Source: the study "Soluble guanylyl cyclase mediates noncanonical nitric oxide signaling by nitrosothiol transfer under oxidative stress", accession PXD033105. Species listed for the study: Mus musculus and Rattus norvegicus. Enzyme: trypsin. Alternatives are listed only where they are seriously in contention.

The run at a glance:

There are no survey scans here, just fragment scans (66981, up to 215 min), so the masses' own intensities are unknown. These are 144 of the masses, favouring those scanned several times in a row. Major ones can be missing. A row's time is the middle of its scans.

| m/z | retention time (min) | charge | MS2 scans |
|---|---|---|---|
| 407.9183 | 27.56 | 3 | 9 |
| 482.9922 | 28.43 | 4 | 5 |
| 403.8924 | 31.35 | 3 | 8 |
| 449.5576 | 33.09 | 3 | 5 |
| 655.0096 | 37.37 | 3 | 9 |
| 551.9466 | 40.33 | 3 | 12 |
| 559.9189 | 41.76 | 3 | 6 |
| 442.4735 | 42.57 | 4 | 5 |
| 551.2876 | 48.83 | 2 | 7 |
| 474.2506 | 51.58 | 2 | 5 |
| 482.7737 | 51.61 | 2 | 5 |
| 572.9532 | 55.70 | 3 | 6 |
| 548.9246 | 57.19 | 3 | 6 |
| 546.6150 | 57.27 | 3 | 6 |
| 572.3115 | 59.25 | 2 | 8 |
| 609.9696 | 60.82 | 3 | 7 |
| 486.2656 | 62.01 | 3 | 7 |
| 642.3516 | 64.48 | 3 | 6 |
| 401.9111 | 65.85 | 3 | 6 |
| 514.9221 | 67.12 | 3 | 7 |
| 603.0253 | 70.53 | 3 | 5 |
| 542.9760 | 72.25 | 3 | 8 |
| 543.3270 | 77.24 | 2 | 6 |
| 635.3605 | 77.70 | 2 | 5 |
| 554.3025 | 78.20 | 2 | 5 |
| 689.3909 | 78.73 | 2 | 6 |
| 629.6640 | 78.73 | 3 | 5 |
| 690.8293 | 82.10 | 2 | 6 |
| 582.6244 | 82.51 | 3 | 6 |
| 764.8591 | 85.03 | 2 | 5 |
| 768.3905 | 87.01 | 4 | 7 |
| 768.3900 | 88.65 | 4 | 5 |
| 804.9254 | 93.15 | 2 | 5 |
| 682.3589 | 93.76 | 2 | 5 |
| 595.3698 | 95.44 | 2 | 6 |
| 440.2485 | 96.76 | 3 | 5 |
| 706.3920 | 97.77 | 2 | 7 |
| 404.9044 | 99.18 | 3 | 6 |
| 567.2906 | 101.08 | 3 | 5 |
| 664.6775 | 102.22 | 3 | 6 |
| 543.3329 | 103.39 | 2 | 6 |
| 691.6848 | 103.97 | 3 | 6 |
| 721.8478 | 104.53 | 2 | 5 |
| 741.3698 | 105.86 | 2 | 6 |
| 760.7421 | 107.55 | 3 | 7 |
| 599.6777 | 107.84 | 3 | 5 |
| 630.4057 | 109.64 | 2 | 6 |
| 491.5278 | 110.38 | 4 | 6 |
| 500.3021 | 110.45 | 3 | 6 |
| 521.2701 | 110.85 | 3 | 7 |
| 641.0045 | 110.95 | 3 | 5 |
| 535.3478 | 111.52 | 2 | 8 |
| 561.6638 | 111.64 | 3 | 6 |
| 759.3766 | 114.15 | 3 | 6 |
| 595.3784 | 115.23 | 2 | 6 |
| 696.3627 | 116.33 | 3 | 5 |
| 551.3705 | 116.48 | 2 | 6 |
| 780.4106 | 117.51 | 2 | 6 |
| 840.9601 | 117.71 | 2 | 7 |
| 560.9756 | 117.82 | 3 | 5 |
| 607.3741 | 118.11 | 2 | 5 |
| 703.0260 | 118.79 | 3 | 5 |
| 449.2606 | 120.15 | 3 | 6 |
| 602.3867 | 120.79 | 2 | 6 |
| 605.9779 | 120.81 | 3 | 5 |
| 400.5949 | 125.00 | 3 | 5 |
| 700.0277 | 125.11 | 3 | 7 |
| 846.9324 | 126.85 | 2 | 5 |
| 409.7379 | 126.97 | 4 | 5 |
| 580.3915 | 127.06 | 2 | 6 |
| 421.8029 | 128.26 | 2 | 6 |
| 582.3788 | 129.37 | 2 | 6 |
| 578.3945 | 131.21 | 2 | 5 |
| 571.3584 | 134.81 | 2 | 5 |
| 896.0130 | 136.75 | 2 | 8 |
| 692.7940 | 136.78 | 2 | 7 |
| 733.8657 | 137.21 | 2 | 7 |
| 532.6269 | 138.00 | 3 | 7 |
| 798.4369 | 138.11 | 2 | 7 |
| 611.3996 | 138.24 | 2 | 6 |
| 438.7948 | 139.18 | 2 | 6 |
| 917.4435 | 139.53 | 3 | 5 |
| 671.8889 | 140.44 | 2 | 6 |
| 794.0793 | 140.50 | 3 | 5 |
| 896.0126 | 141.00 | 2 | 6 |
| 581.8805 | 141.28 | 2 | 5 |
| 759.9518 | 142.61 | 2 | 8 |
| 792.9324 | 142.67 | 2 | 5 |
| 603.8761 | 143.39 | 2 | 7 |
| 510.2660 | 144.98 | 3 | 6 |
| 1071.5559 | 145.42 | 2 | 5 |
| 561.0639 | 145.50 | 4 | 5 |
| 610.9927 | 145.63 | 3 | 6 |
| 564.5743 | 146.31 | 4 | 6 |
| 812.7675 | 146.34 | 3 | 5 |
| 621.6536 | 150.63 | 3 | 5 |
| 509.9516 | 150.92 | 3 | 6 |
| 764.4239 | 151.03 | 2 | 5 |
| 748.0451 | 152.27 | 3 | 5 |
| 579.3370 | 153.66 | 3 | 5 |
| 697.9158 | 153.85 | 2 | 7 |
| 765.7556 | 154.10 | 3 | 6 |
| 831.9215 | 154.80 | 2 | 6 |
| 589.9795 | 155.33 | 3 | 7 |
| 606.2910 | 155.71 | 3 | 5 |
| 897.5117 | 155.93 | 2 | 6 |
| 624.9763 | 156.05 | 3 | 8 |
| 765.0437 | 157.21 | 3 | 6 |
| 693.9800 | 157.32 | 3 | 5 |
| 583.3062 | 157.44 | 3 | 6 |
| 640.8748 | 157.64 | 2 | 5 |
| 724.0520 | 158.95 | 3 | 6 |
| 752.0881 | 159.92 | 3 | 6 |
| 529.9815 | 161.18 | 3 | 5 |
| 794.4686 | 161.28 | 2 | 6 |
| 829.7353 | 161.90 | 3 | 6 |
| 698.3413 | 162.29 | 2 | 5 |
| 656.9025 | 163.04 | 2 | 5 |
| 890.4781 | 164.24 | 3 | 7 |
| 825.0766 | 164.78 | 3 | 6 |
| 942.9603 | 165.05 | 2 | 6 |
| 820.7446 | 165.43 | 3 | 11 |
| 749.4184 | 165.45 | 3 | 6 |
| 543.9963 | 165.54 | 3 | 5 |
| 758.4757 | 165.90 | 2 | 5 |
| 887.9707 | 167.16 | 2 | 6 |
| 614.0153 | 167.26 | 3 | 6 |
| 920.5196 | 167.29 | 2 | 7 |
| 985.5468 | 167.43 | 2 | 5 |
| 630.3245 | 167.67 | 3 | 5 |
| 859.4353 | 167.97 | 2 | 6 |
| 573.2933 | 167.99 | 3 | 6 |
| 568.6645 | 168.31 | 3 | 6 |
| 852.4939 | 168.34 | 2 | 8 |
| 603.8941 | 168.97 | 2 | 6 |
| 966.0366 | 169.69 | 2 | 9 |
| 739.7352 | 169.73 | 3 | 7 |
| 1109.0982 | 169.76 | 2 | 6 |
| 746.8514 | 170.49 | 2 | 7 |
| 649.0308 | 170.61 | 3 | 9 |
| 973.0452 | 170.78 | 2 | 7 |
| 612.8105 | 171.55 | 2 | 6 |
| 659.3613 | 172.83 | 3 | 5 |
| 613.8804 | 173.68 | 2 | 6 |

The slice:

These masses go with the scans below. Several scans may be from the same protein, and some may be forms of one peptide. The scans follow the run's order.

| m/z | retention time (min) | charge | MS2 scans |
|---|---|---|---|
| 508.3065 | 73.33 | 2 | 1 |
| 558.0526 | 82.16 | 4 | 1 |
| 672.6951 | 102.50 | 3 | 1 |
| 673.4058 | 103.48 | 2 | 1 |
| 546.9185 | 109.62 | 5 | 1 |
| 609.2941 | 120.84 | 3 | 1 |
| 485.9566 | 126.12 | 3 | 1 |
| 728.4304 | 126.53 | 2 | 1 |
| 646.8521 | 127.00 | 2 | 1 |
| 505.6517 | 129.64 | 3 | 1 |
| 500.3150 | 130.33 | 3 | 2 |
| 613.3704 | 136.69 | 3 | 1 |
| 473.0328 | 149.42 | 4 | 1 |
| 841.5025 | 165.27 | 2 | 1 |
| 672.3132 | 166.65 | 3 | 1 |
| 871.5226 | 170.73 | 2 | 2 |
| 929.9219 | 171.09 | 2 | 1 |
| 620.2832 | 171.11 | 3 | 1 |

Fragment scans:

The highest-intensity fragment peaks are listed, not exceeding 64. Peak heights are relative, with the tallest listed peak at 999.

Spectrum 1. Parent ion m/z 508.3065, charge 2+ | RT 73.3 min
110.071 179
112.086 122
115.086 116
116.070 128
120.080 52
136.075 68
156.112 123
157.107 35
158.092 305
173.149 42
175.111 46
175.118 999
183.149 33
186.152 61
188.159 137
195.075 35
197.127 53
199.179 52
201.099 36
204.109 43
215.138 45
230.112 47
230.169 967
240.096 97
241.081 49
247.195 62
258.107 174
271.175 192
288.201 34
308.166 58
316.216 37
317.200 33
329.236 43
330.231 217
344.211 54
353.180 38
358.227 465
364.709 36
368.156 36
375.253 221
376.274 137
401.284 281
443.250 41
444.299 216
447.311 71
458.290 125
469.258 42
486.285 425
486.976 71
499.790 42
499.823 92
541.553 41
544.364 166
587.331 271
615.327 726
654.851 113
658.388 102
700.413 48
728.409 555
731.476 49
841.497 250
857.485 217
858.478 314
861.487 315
Identified fragments:
* 175.118 = y1
* 288.201 = y2
* 401.284 = y3
* 658.388 = y5
* 358.227 = b2
* 486.285 = b3
* 615.327 = b4
* 728.409 = b5
* 841.497 = b6
* 157.107 = y1-H2O
* 158.092 = y1-NH3
* 271.175 = y2-NH3
* 469.258 = b3-NH3
* 330.231 = a2
* 458.290 = a3
* 587.331 = a4
* 700.413 = a5
* 499.790 = prec-NH3++
* 230.112 = internal QE-CO
* 240.096 = internal QE-H2O
* 258.107 = internal QE
* 112.086 = R-NH3 immonium
* 230.169 = cleaved tag
Suggested sequence: [TMT6plex]-GAQEIIR
Probability correct: 0.95
Alternatives: none
Protein: Glia maturation factor beta (Gmfb, A0A8I5ZWW7, Rattus norvegicus)

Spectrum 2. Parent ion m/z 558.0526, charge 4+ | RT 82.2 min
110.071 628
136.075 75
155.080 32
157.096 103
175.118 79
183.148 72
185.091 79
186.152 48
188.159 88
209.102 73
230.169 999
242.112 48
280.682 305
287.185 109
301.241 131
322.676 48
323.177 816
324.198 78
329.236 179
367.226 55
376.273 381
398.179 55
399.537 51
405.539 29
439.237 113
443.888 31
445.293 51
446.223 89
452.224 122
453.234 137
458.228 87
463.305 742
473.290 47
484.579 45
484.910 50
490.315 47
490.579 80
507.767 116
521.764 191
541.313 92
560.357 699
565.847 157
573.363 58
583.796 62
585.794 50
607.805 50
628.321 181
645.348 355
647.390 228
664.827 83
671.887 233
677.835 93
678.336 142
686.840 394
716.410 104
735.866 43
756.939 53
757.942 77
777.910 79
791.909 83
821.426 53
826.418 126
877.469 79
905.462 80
Identified fragments:
* 376.273 = y1
* 463.305 = y2
* 560.357 = y3
* 280.682 = y3++
* 647.390 = y4
* 324.198 = y4++
* 645.348 = b4
* 323.177 = b4++
* 905.462 = b6
* 453.234 = b6++
* 521.764 = b7++
* 607.805 = b9++
* 405.539 = b9+++
* 686.840 = b11++
* 458.228 = b11+++
* 490.579 = b12+++
* 791.909 = b13++
* 445.293 = y2-H2O
* 628.321 = b4-NH3
* 677.835 = b11-H2O++
* 826.418 = b14-H2O++
* 877.469 = a6
* 155.080 = internal GP
* 157.096 = internal SP-CO
* 185.091 = internal SP
* 209.102 = internal HA
* 398.179 = internal PYH
* 110.071 = H immonium
* 136.075 = Y immonium
* 230.169 = cleaved tag
* 678.336 = b11-H2O++ M+1
Suggested sequence: [TMT6plex]-GRSDPYHATTGPLSPSK[TMT6plex]
Probability correct: 0.99
Alternatives: none
Protein: Gap junction alpha-1 protein (Gja1, P08050, Rattus norvegicus)

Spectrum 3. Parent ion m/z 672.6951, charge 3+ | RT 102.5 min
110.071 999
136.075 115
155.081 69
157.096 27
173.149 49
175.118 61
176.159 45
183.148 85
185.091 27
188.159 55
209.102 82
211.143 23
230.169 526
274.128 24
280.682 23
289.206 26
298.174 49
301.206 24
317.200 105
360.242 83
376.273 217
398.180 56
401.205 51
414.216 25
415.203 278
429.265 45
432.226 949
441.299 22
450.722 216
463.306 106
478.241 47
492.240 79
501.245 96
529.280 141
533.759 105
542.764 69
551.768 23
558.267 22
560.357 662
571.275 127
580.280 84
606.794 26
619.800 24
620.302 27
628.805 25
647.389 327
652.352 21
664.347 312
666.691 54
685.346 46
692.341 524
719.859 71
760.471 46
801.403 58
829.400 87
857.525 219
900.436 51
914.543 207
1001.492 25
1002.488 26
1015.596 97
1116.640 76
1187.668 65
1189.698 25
Compared with scan 2, the neutral mass is about 213.12 Da lighter. Recurring here: scan 2's y1, y2, y3, y3++ and y4. Shifted by that mass, divided by the ion's charge: that scan's b4 to 432.226 (b2 here), b6 to 692.341 (b4 here), b7++ to 415.203 (b5++ here), b9++ to 501.245 (b7++ here), b11++ to 580.280 (b9++ here).
Identified fragments:
* 376.273 = y1
* 463.306 = y2
* 560.357 = y3
* 280.682 = y3++
* 647.389 = y4
* 760.471 = y5
* 857.525 = y6
* 429.265 = y6++
* 914.543 = y7
* 1015.596 = y8
* 1116.640 = y9
* 1187.668 = y10
* 317.200 = b1
* 432.226 = b2
* 529.280 = b3
* 692.341 = b4
* 829.400 = b5
* 415.203 = b5++
* 900.436 = b6
* 450.722 = b6++
* 1001.492 = b7
* 501.245 = b7++
* 551.768 = b8++
* 580.280 = b9++
* 628.805 = b10++
* 685.346 = b11++
* 414.216 = b2-H2O
* 492.240 = b7-H2O++
* 542.764 = b8-H2O++
* 571.275 = b9-H2O++
* 619.800 = b10-H2O++
* 719.859 = b12-H2O++
* 289.206 = a1
* 664.347 = a4
* 801.403 = a5
* 666.691 = prec-H2O+++
* 155.081 = internal GP
* 157.096 = internal SP-CO
* 183.148 = internal PL-CO
* 185.091 = internal SP
* 209.102 = internal HA
* 211.143 = internal PL
* 298.174 = internal PLS
* 398.180 = internal PYH
* 110.071 = H immonium
* 136.075 = Y immonium
* 230.169 = cleaved tag
* 620.302 = b10-H2O++ M+1
* 1002.488 = b7 M+1
Suggested sequence: [TMT6plex]-SDPYHATTGPLSPSK[TMT6plex]
Probability correct: 0.99
Alternatives: none
Protein: Gap junction alpha-1 protein (Gja1, P08050, Rattus norvegicus)

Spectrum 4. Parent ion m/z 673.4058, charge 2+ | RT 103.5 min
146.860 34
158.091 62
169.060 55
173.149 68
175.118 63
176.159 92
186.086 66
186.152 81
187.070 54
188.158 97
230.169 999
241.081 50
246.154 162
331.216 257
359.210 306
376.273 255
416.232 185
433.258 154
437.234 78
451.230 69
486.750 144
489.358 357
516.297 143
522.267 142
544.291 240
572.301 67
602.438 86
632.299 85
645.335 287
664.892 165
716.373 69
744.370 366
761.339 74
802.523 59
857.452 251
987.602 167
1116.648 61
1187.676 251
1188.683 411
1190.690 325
Identified fragments:
* 376.273 = y1
* 489.358 = y2
* 602.438 = y3
* 802.523 = y5
* 987.602 = y7
* 359.210 = b1
* 416.232 = b2
* 544.291 = b3
* 744.370 = b5
* 857.452 = b6
* 331.216 = a1
* 516.297 = a3
* 716.373 = a5
* 664.892 = prec-NH3++
* 158.091 = internal GQ-CO
* 186.086 = internal GQ
* 230.169 = cleaved tag
Suggested sequence: [TMT6plex]-EGQEAILK[TMT6plex]
Probability correct: 0.99
Alternatives: none
Protein: m7GpppX diphosphatase (Dcps, Q9DAR7, Mus musculus)

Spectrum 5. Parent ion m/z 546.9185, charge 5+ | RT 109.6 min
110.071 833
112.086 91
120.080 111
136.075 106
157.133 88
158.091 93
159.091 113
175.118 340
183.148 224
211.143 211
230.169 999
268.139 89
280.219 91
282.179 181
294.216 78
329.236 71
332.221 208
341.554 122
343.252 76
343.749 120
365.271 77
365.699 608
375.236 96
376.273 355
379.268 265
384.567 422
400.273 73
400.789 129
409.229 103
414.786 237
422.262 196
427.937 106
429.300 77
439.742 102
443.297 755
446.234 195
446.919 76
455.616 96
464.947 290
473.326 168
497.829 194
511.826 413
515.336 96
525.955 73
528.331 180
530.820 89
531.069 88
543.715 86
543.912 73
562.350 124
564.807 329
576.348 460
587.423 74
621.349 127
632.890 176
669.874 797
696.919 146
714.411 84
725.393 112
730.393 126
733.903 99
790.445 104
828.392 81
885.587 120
Identified fragments:
* 175.118 = y1
* 446.234 = y4
* 730.393 = y6
* 365.699 = y6++
* 564.807 = y10++
* 621.349 = y11++
* 669.874 = y12++
* 446.919 = y12+++
* 733.903 = y13++
* 790.445 = y14++
* 587.423 = b1
* 294.216 = b1++
* 343.749 = b2++
* 379.268 = b3++
* 414.786 = b4++
* 885.587 = b5
* 443.297 = b5++
* 511.826 = b6++
* 341.554 = b6+++
* 576.348 = b7++
* 384.567 = b7+++
* 632.890 = b8++
* 422.262 = b8+++
* 696.919 = b9++
* 464.947 = b9+++
* 158.091 = y1-NH3
* 828.392 = y7-NH3
* 725.393 = y13-NH3++
* 183.148 = internal PL-CO
* 211.143 = internal PL
* 282.179 = internal PLA
* 110.071 = H immonium
* 112.086 = R-NH3 immonium
* 230.169 = cleaved tag
Suggested sequence: [TMT6plex]-K[TMT6plex]VAAGHELQPLAIVDQRPSSR
Probability correct: 0.99
Alternatives: none
Protein: Gap junction alpha-1 protein (Gja1, P08050, Rattus norvegicus)

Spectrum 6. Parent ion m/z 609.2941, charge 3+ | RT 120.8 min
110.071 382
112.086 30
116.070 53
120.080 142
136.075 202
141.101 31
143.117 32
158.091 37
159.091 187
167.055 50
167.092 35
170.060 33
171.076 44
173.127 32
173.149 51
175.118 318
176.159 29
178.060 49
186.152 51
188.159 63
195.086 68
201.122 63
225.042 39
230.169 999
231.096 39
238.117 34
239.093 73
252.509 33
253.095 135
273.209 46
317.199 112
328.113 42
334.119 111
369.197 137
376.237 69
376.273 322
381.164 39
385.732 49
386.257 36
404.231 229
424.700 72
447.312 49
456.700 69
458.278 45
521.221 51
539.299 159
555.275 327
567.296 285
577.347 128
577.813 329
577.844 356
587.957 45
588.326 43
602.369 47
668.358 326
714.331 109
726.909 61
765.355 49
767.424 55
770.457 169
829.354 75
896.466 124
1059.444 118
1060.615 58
Identified fragments:
* 175.118 = y1
* 369.197 = y3
* 555.275 = y4
* 668.358 = y5
* 767.424 = y6
* 896.466 = y7
* 317.199 = b1
* 404.231 = b2
* 567.296 = b3
* 714.331 = b4
* 829.354 = b5
* 1059.444 = b7
* 158.091 = y1-NH3
* 765.355 = b5-CH4SO
* 376.237 = a2
* 539.299 = a3
* 587.957 = prec-CH4SO+++
* 167.092 = internal GH-CO
* 195.086 = internal GH
* 231.096 = internal TE
* 381.164 = internal WGH
* 110.071 = H immonium
* 112.086 = R-NH3 immonium
* 136.075 = Y immonium
* 159.091 = W immonium
* 230.169 = cleaved tag
Suggested sequence: [TMT6plex]-SSYM[Oxidation]DTEVLWGHR
Probability correct: 0.99
Alternatives: none
Protein: G protein-activated inward rectifier potassium channel 4 (Kcnj5, P48548, Rattus norvegicus)

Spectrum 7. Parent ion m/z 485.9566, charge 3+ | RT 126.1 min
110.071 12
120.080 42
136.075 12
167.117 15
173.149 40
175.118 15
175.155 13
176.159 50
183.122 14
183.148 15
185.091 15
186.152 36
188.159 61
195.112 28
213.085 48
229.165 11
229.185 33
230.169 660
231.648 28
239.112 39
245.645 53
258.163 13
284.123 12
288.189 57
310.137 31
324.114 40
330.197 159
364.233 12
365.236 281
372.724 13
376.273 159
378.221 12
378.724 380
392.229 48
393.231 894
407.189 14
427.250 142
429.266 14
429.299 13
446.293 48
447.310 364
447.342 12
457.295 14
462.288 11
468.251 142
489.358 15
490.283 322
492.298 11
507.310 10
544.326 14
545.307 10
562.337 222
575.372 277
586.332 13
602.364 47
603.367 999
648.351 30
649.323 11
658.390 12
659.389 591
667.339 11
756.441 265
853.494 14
Identified fragments:
* 376.273 = y1
* 447.310 = y2
* 562.337 = y3
* 659.389 = y4
* 330.197 = y4++
* 756.441 = y5
* 378.724 = y5++
* 853.494 = y6
* 427.250 = y6++
* 393.231 = b1
* 490.283 = b2
* 603.367 = b3
* 429.299 = y2-H2O
* 544.326 = y3-H2O
* 545.307 = y3-NH3
* 365.236 = a1
* 462.288 = a2
* 575.372 = a3
* 167.117 = internal PP-CO
* 185.091 = internal PD-CO
* 195.112 = internal PP
* 213.085 = internal PD
* 284.123 = internal PDA
* 310.137 = internal PPD
* 407.189 = internal PPPD
* 136.075 = Y immonium
* 230.169 = cleaved tag
Suggested sequence: [TMT6plex]-YPIPPPDAK[TMT6plex]
Probability correct: 0.99
Alternatives: none
Protein: Dual specificity mitogen-activated protein kinase kinase 2 (Map2k2, P36506, Rattus norvegicus) (or a close relative)

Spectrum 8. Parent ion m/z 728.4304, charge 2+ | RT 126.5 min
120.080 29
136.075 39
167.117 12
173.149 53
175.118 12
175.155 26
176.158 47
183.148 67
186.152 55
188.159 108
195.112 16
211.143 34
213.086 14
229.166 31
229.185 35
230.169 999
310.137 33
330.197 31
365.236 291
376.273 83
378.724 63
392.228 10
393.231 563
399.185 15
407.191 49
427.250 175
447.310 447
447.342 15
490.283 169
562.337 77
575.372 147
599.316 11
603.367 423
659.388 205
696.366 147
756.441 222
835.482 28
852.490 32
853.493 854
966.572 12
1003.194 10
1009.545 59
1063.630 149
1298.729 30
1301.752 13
Same neutral mass as scan 7, in a different charge state and at about the same time. Shared peaks include scan 7's y2, y3, y4, y4++, y5, y5++, y6 and y6++.
Identified fragments:
* 376.273 = y1
* 447.310 = y2
* 562.337 = y3
* 659.388 = y4
* 330.197 = y4++
* 756.441 = y5
* 378.724 = y5++
* 853.493 = y6
* 427.250 = y6++
* 966.572 = y7
* 1063.630 = y8
* 393.231 = b1
* 490.283 = b2
* 603.367 = b3
* 1009.545 = b7
* 835.482 = y6-H2O
* 365.236 = a1
* 575.372 = a3
* 167.117 = internal PP-CO
* 183.148 = internal PI-CO
* 195.112 = internal PP
* 211.143 = internal PI
* 213.086 = internal PD
* 310.137 = internal PPD
* 407.191 = internal PPPD
* 136.075 = Y immonium
* 230.169 = cleaved tag
Suggested sequence: [TMT6plex]-YPIPPPDAK[TMT6plex]
Probability correct: 0.99
Alternatives: none
Protein: Dual specificity mitogen-activated protein kinase kinase 2 (Map2k2, P36506, Rattus norvegicus) (or a close relative)

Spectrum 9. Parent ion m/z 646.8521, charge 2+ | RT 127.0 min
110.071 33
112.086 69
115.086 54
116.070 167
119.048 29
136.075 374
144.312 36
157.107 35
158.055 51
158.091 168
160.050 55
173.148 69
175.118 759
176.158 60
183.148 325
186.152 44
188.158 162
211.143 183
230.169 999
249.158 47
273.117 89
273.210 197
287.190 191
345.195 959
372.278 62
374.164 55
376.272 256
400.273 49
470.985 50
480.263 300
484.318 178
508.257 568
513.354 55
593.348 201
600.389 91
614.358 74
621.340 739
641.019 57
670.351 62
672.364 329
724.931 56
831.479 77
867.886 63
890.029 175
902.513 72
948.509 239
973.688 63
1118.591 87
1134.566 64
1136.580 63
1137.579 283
Identified fragments:
* 175.118 = y1
* 672.364 = y6
* 948.509 = y8
* 345.195 = b1
* 508.257 = b2
* 621.340 = b3
* 831.479 = b5
* 902.513 = b6
* 1118.591 = b8
* 157.107 = y1-H2O
* 158.091 = y1-NH3
* 273.117 = y2-NH3
* 374.164 = y3-NH3
* 480.263 = a2
* 593.348 = a3
* 183.148 = internal IP-CO
* 211.143 = internal IP
* 112.086 = R-NH3 immonium
* 136.075 = Y immonium
* 230.169 = cleaved tag
Suggested sequence: [TMT6plex]-DYIPIATDR
Probability correct: 0.99
Alternatives: none
Protein: G protein-activated inward rectifier potassium channel 4 (Kcnj5, P48548, Rattus norvegicus)

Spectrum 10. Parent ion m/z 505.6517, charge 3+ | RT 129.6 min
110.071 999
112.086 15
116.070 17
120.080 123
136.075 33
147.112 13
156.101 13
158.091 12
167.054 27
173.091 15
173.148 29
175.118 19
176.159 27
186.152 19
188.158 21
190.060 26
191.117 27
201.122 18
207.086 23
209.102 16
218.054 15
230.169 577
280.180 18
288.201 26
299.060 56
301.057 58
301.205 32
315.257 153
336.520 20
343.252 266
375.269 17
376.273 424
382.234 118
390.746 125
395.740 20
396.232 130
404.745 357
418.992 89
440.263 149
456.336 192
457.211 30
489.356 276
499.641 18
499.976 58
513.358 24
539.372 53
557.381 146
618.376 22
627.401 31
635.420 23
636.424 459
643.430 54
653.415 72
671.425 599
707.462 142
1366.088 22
Identified fragments:
* 376.273 = y1
* 489.356 = y2
* 636.424 = y3
* 707.462 = y4
* 343.252 = b1
* 456.336 = b2
* 557.381 = b3
* 671.425 = b4
* 404.745 = b5++
* 440.263 = b6++
* 539.372 = b3-H2O
* 653.415 = b4-H2O
* 395.740 = b5-H2O++
* 396.232 = b5-NH3++
* 315.257 = a1
* 643.430 = a4
* 499.641 = prec-H2O+++
* 499.976 = prec-NH3+++
* 209.102 = internal HA
* 110.071 = H immonium
* 120.080 = F immonium
* 230.169 = cleaved tag
Suggested sequence: [TMT6plex]-LLTNHAFIK[TMT6plex]
Probability correct: 0.99
Alternatives: none
Protein: Dual specificity mitogen-activated protein kinase kinase 2 (Map2k2, P36506, Rattus norvegicus)

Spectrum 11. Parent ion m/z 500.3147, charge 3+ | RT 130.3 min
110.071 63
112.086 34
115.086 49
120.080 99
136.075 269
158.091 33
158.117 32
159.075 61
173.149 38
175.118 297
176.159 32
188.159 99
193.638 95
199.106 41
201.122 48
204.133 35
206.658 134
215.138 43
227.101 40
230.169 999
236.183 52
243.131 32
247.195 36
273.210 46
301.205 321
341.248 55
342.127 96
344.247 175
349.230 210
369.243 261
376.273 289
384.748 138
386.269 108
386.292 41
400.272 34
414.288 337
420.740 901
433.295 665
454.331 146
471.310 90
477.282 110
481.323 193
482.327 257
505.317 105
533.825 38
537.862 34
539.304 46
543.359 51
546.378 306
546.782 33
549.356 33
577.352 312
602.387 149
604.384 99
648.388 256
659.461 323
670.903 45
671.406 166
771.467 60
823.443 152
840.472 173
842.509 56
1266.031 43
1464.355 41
Identified fragments:
* 376.273 = y1
* 433.295 = y2
* 546.378 = y3
* 659.461 = y4
* 386.269 = b1
* 193.638 = b1++
* 840.472 = b5
* 420.740 = b5++
* 477.282 = b6++
* 533.825 = b7++
* 482.327 = b2-NH3
* 823.443 = b5-NH3
* 342.127 = internal PED
* 112.086 = R-NH3 immonium
* 230.169 = cleaved tag
Suggested sequence: [TMT6plex]-RIPEDILGK[TMT6plex]
Probability correct: 0.99
Alternatives: none
Protein: Dual specificity mitogen-activated protein kinase kinase 2 (Map2k2, P36506, Rattus norvegicus)

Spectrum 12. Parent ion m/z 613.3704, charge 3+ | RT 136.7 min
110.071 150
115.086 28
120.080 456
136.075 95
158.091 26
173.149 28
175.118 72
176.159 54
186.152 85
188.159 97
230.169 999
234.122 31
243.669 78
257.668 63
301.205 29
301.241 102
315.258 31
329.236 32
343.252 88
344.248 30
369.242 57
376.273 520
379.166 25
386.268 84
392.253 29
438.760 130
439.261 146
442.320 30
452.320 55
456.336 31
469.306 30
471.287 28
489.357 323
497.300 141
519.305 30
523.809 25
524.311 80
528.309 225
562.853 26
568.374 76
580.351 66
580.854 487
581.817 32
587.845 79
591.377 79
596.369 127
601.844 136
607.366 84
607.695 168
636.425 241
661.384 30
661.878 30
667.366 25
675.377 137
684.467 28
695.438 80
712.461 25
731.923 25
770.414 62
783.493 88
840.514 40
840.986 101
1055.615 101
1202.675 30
Identified fragments:
* 376.273 = y1
* 489.357 = y2
* 636.425 = y3
* 386.268 = b1
* 257.668 = b2++
* 712.461 = b4
* 783.493 = b5
* 392.253 = b5++
* 840.514 = b6
* 471.287 = b7++
* 1055.615 = b8
* 528.309 = b8++
* 1202.675 = b9
* 601.844 = b9++
* 675.377 = b10++
* 731.923 = b11++
* 497.300 = b2-NH3
* 596.369 = b3-NH3
* 695.438 = b4-NH3
* 519.305 = b8-H2O++
* 684.467 = a4
* 607.366 = prec-H2O+++
* 607.695 = prec-NH3+++
* 120.080 = F immonium
* 230.169 = cleaved tag
Suggested sequence: [TMT6plex]-RQVVAGTNFFIK[TMT6plex]
Probability correct: 0.99
Alternatives: none
Protein: Cystatin-B (Cstb, P01041, Rattus norvegicus)

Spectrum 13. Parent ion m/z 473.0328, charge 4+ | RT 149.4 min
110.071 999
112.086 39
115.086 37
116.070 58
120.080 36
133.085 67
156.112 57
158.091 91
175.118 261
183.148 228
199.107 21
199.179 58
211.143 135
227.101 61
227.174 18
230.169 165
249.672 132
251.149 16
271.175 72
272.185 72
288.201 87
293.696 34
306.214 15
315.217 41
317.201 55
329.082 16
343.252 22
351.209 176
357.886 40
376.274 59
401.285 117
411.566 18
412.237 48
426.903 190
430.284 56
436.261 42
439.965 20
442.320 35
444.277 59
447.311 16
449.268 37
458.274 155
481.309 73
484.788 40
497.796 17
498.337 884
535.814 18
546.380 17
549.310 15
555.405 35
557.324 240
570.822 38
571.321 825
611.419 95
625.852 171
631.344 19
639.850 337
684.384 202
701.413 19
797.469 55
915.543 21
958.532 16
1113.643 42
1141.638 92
Identified fragments:
* 175.118 = y1
* 288.201 = y2
* 401.285 = y3
* 498.337 = y4
* 249.672 = y4++
* 611.419 = y5
* 306.214 = y5++
* 317.201 = b1
* 430.284 = b2
* 293.696 = b3++
* 701.413 = b4
* 351.209 = b4++
* 915.543 = b6
* 458.274 = b6++
* 1141.638 = b8
* 571.321 = b8++
* 639.850 = b9++
* 426.903 = b9+++
* 158.091 = y1-NH3
* 271.175 = y2-NH3
* 481.309 = y4-NH3
* 684.384 = b4-NH3
* 797.469 = b5-NH3
* 449.268 = b6-H2O++
* 497.796 = b7-H2O++
* 631.344 = b9-NH3++
* 1113.643 = a8
* 183.148 = internal LP-CO
* 199.107 = internal TP
* 199.179 = internal LL-CO
* 211.143 = internal LP
* 227.101 = internal PE
* 227.174 = internal LL
* 251.149 = internal HL
* 110.071 = H immonium
* 112.086 = R-NH3 immonium
* 230.169 = cleaved tag
Suggested sequence: [TMT6plex]-SLRDLTPEHLPLLR
Probability correct: 0.99
Alternatives: none
Protein: m7GpppX diphosphatase (Dcps, Q9DAR7, Mus musculus)

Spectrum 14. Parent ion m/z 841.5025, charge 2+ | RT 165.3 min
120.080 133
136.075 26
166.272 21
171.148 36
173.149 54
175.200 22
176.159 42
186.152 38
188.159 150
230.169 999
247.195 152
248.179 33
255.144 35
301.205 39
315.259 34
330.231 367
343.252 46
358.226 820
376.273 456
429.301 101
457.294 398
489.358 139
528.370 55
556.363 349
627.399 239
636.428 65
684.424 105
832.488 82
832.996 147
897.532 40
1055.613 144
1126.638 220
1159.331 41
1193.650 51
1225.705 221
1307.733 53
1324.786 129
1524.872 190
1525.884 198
Relative to scan 12, this peptide measures about 156.10 Da lighter. Shared peaks include that scan's y1, y2 and y3. Moved by the same mass: that scan's b4 to 556.363 (b3 here), b5 to 627.399 (b4 here), b6 to 684.424 (b5 here).
Identified fragments:
* 376.273 = y1
* 489.358 = y2
* 636.428 = y3
* 897.532 = y5
* 1055.613 = y7
* 1126.638 = y8
* 1225.705 = y9
* 1324.786 = y10
* 358.226 = b1
* 457.294 = b2
* 556.363 = b3
* 627.399 = b4
* 684.424 = b5
* 1193.650 = b9
* 1307.733 = y10-NH3
* 330.231 = a1
* 429.301 = a2
* 528.370 = a3
* 832.488 = prec-H2O++
* 832.996 = prec-NH3++
* 120.080 = F immonium
* 230.169 = cleaved tag
Suggested sequence: [TMT6plex]-QVVAGTNFFIK[TMT6plex]
Probability correct: 0.99
Alternatives: none
Protein: Cystatin-B (Cstb, P01041, Rattus norvegicus)

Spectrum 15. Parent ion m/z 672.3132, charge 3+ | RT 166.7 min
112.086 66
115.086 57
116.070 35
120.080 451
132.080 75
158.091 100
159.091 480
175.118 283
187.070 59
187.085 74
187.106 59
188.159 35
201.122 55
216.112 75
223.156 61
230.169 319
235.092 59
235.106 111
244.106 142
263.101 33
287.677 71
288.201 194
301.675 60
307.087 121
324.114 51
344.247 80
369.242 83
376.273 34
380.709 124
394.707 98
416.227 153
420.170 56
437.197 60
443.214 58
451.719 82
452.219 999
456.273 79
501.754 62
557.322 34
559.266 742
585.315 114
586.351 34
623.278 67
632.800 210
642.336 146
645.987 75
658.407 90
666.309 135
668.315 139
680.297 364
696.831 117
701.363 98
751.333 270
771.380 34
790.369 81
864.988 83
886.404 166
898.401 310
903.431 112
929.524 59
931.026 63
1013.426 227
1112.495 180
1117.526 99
Identified fragments:
* 175.118 = y1
* 324.114 = y2
* 437.197 = y3
* 623.278 = y4
* 680.297 = y5
* 751.333 = y6
* 898.401 = y7
* 1013.426 = y8
* 1112.495 = y9
* 301.675 = b3++
* 394.707 = b5++
* 903.431 = b6
* 452.219 = b6++
* 501.754 = b7++
* 1117.526 = b8
* 559.266 = b8++
* 632.800 = b9++
* 668.315 = b10++
* 696.831 = b11++
* 158.091 = y1-NH3
* 307.087 = y2-NH3
* 420.170 = y3-NH3
* 456.273 = b2-NH3
* 585.315 = b3-NH3
* 642.336 = b4-NH3
* 771.380 = b5-NH3
* 886.404 = b6-NH3
* 443.214 = b6-H2O++
* 666.309 = prec-H2O+++
* 187.070 = internal EG
* 216.112 = internal GW-CO
* 235.106 = internal DF-CO
* 244.106 = internal GW
* 263.101 = internal DF
* 112.086 = R-NH3 immonium
* 120.080 = F immonium
* 159.091 = W immonium
* 230.169 = cleaved tag
Suggested sequence: [TMT6plex]-RSEGEDVDFAGWLC[Methylthio]R
Probability correct: 0.99
Alternatives: none
Protein: Dual specificity mitogen-activated protein kinase kinase 2 (Map2k2, P36506, Rattus norvegicus)

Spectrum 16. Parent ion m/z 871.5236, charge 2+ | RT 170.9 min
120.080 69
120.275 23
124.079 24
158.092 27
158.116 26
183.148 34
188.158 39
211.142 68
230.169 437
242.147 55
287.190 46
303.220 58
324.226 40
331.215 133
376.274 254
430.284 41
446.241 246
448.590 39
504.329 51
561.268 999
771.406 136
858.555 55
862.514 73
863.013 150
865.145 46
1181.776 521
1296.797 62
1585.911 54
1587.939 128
Identified fragments:
* 376.274 = y1
* 504.329 = y2
* 858.555 = y5
* 1181.776 = y8
* 1296.797 = y9
* 331.215 = b1
* 446.241 = b2
* 561.268 = b3
* 771.406 = b5
* 303.220 = a1
* 862.514 = prec-H2O++
* 863.013 = prec-NH3++
* 183.148 = internal PL-CO
* 211.142 = internal PL
* 242.147 = internal LQ
* 324.226 = internal PLL
* 230.169 = cleaved tag
Suggested sequence: [TMT6plex]-TDDPLLQLLQK[TMT6plex]
Probability correct: 0.99
Alternatives: none
Protein: m7GpppX diphosphatase (Dcps, Q9DAR7, Mus musculus)

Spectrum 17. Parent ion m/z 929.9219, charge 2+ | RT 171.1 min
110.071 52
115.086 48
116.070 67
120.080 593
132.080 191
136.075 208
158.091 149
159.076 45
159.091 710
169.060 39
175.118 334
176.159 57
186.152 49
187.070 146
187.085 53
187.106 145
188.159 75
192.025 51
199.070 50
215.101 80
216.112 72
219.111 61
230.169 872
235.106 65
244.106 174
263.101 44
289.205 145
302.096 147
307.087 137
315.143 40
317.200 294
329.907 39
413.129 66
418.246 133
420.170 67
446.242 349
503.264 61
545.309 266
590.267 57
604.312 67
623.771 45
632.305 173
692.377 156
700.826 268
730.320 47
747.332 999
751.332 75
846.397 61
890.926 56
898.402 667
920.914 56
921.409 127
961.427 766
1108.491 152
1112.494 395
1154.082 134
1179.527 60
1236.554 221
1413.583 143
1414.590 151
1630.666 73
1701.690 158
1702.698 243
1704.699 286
Compared with scan 15, this peptide measures about 156.09 Da lighter. Shared peaks include scan 15's y1, y6, y7 and y9. Shifted by that mass: that scan's b6 to 747.332 (b5 here), b8 to 961.427 (b7 here).
Identified fragments:
* 175.118 = y1
* 751.332 = y6
* 898.402 = y7
* 1112.494 = y9
* 1413.583 = y12
* 317.200 = b1
* 446.242 = b2
* 503.264 = b3
* 632.305 = b4
* 747.332 = b5
* 846.397 = b6
* 961.427 = b7
* 1108.491 = b8
* 1179.527 = b9
* 1236.554 = b10
* 158.091 = y1-NH3
* 307.087 = y2-NH3
* 420.170 = y3-NH3
* 289.205 = a1
* 418.246 = a2
* 604.312 = a4
* 920.914 = prec-H2O++
* 159.076 = internal EG-CO
* 169.060 = internal EG-H2O
* 187.070 = internal EG
* 187.106 = internal DV-CO
* 215.101 = internal DV
* 216.112 = internal GW-CO
* 219.111 = internal FA
* 235.106 = internal DF-CO
* 244.106 = internal GW
* 263.101 = internal DF
* 302.096 = internal GED
* 315.143 = internal AGW
* 120.080 = F immonium
* 159.091 = W immonium
* 230.169 = cleaved tag
* 1414.590 = y12 M+1
Suggested sequence: [TMT6plex]-SEGEDVDFAGWLC[Methylthio]R
Probability correct: 0.90
Alternatives: none
Protein: Dual specificity mitogen-activated protein kinase kinase 2 (Map2k2, P36506, Rattus norvegicus)

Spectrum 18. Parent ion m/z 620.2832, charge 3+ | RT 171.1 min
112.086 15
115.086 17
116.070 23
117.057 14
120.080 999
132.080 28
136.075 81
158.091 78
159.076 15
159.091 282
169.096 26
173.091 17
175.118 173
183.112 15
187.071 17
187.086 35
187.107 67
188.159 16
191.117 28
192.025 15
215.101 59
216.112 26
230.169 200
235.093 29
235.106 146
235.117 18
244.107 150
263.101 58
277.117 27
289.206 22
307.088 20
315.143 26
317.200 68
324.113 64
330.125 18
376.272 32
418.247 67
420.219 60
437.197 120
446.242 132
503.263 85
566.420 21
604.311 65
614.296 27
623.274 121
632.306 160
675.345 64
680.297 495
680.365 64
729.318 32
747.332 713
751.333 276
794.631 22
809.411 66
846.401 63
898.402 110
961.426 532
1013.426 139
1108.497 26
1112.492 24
The same neutral mass as scan 17, at another charge and at about the same time. The peaks in common include that scan's b5, b6, b7, b8, y1, y6, y7 and y9.
Identified fragments:
* 175.118 = y1
* 324.113 = y2
* 437.197 = y3
* 623.274 = y4
* 680.297 = y5
* 751.333 = y6
* 898.402 = y7
* 1013.426 = y8
* 1112.492 = y9
* 317.200 = b1
* 446.242 = b2
* 503.263 = b3
* 632.306 = b4
* 747.332 = b5
* 846.401 = b6
* 961.426 = b7
* 1108.497 = b8
* 158.091 = y1-NH3
* 307.088 = y2-NH3
* 614.296 = b4-H2O
* 729.318 = b5-H2O
* 289.206 = a1
* 418.247 = a2
* 604.311 = a4
* 159.076 = internal EG-CO
* 187.071 = internal EG
* 187.107 = internal DV-CO
* 215.101 = internal DV
* 216.112 = internal GW-CO
* 235.106 = internal DF-CO
* 244.107 = internal GW
* 263.101 = internal DF
* 315.143 = internal AGW
* 330.125 = internal DVD
* 112.086 = R-NH3 immonium
* 120.080 = F immonium
* 159.091 = W immonium
* 230.169 = cleaved tag
Suggested sequence: [TMT6plex]-SEGEDVDFAGWLC[Methylthio]R
Probability correct: 0.90
Alternatives: none
Protein: Dual specificity mitogen-activated protein kinase kinase 2 (Map2k2, P36506, Rattus norvegicus)

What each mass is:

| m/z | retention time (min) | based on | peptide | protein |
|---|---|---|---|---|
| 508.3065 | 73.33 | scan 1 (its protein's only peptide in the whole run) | [TMT6plex]-GAQEIIR | Gmfb (rests on one peptide) |
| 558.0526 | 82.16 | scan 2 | [TMT6plex]-GRSDPYHATTGPLSPSK[TMT6plex] | Gja1 |
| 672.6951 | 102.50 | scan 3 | [TMT6plex]-SDPYHATTGPLSPSK[TMT6plex] | Gja1 |
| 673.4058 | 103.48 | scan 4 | [TMT6plex]-EGQEAILK[TMT6plex] | Dcps |
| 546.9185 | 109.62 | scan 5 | [TMT6plex]-K[TMT6plex]VAAGHELQPLAIVDQRPSSR | Gja1 |
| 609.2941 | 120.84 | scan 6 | [TMT6plex]-SSYM[Oxidation]DTEVLWGHR | Kcnj5 |
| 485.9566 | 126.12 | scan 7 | [TMT6plex]-YPIPPPDAK[TMT6plex] | Map2k2 (or a close relative) |
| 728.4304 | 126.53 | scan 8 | [TMT6plex]-YPIPPPDAK[TMT6plex] | Map2k2 (or a close relative) |
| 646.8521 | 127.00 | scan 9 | [TMT6plex]-DYIPIATDR | Kcnj5 |
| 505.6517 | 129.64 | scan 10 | [TMT6plex]-LLTNHAFIK[TMT6plex] | Map2k2 |
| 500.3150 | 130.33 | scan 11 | [TMT6plex]-RIPEDILGK[TMT6plex] | Map2k2 |
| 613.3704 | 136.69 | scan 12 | [TMT6plex]-RQVVAGTNFFIK[TMT6plex] | Cstb |
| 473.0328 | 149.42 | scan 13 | [TMT6plex]-SLRDLTPEHLPLLR | Dcps |
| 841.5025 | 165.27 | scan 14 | [TMT6plex]-QVVAGTNFFIK[TMT6plex] | Cstb |
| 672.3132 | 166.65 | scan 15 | [TMT6plex]-RSEGEDVDFAGWLC[Methylthio]R | Map2k2 |
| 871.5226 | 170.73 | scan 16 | [TMT6plex]-TDDPLLQLLQK[TMT6plex] | Dcps |
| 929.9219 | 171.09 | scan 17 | [TMT6plex]-SEGEDVDFAGWLC[Methylthio]R | Map2k2 |
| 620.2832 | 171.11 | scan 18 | [TMT6plex]-SEGEDVDFAGWLC[Methylthio]R | Map2k2 |

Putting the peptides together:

- Scans 2, 3 and 5: 3 peptides of Gap junction alpha-1 protein (Gja1, P08050, Rattus norvegicus). These scans cover residues 242-258 and 346-366 of its 382 residues.
- Scans 4, 13 and 16: 3 peptides of m7GpppX diphosphatase (Dcps, Q9DAR7, Mus musculus). These scans cover residues 228-241, 246-253 and 322-332 of its 338 residues.
- Scans 6 and 9: 2 peptides of G protein-activated inward rectifier potassium channel 4 (Kcnj5, P48548, Rattus norvegicus). These scans cover residues 31-39 and 320-332 of its 419 residues.
- Scans 7, 8, 10, 11, 15, 17 and 18: 5 peptides of Dual specificity mitogen-activated protein kinase kinase 2 (Map2k2, P36506, Rattus norvegicus). These scans cover residues 164-172, 265-273 and 362-385 of its 400 residues. 1 of the peptides could also come from a close relative.
- Scans 12 and 14: 2 peptides of Cystatin-B (Cstb, P01041, Rattus norvegicus). These scans cover residues 45-56 of its 98 residues.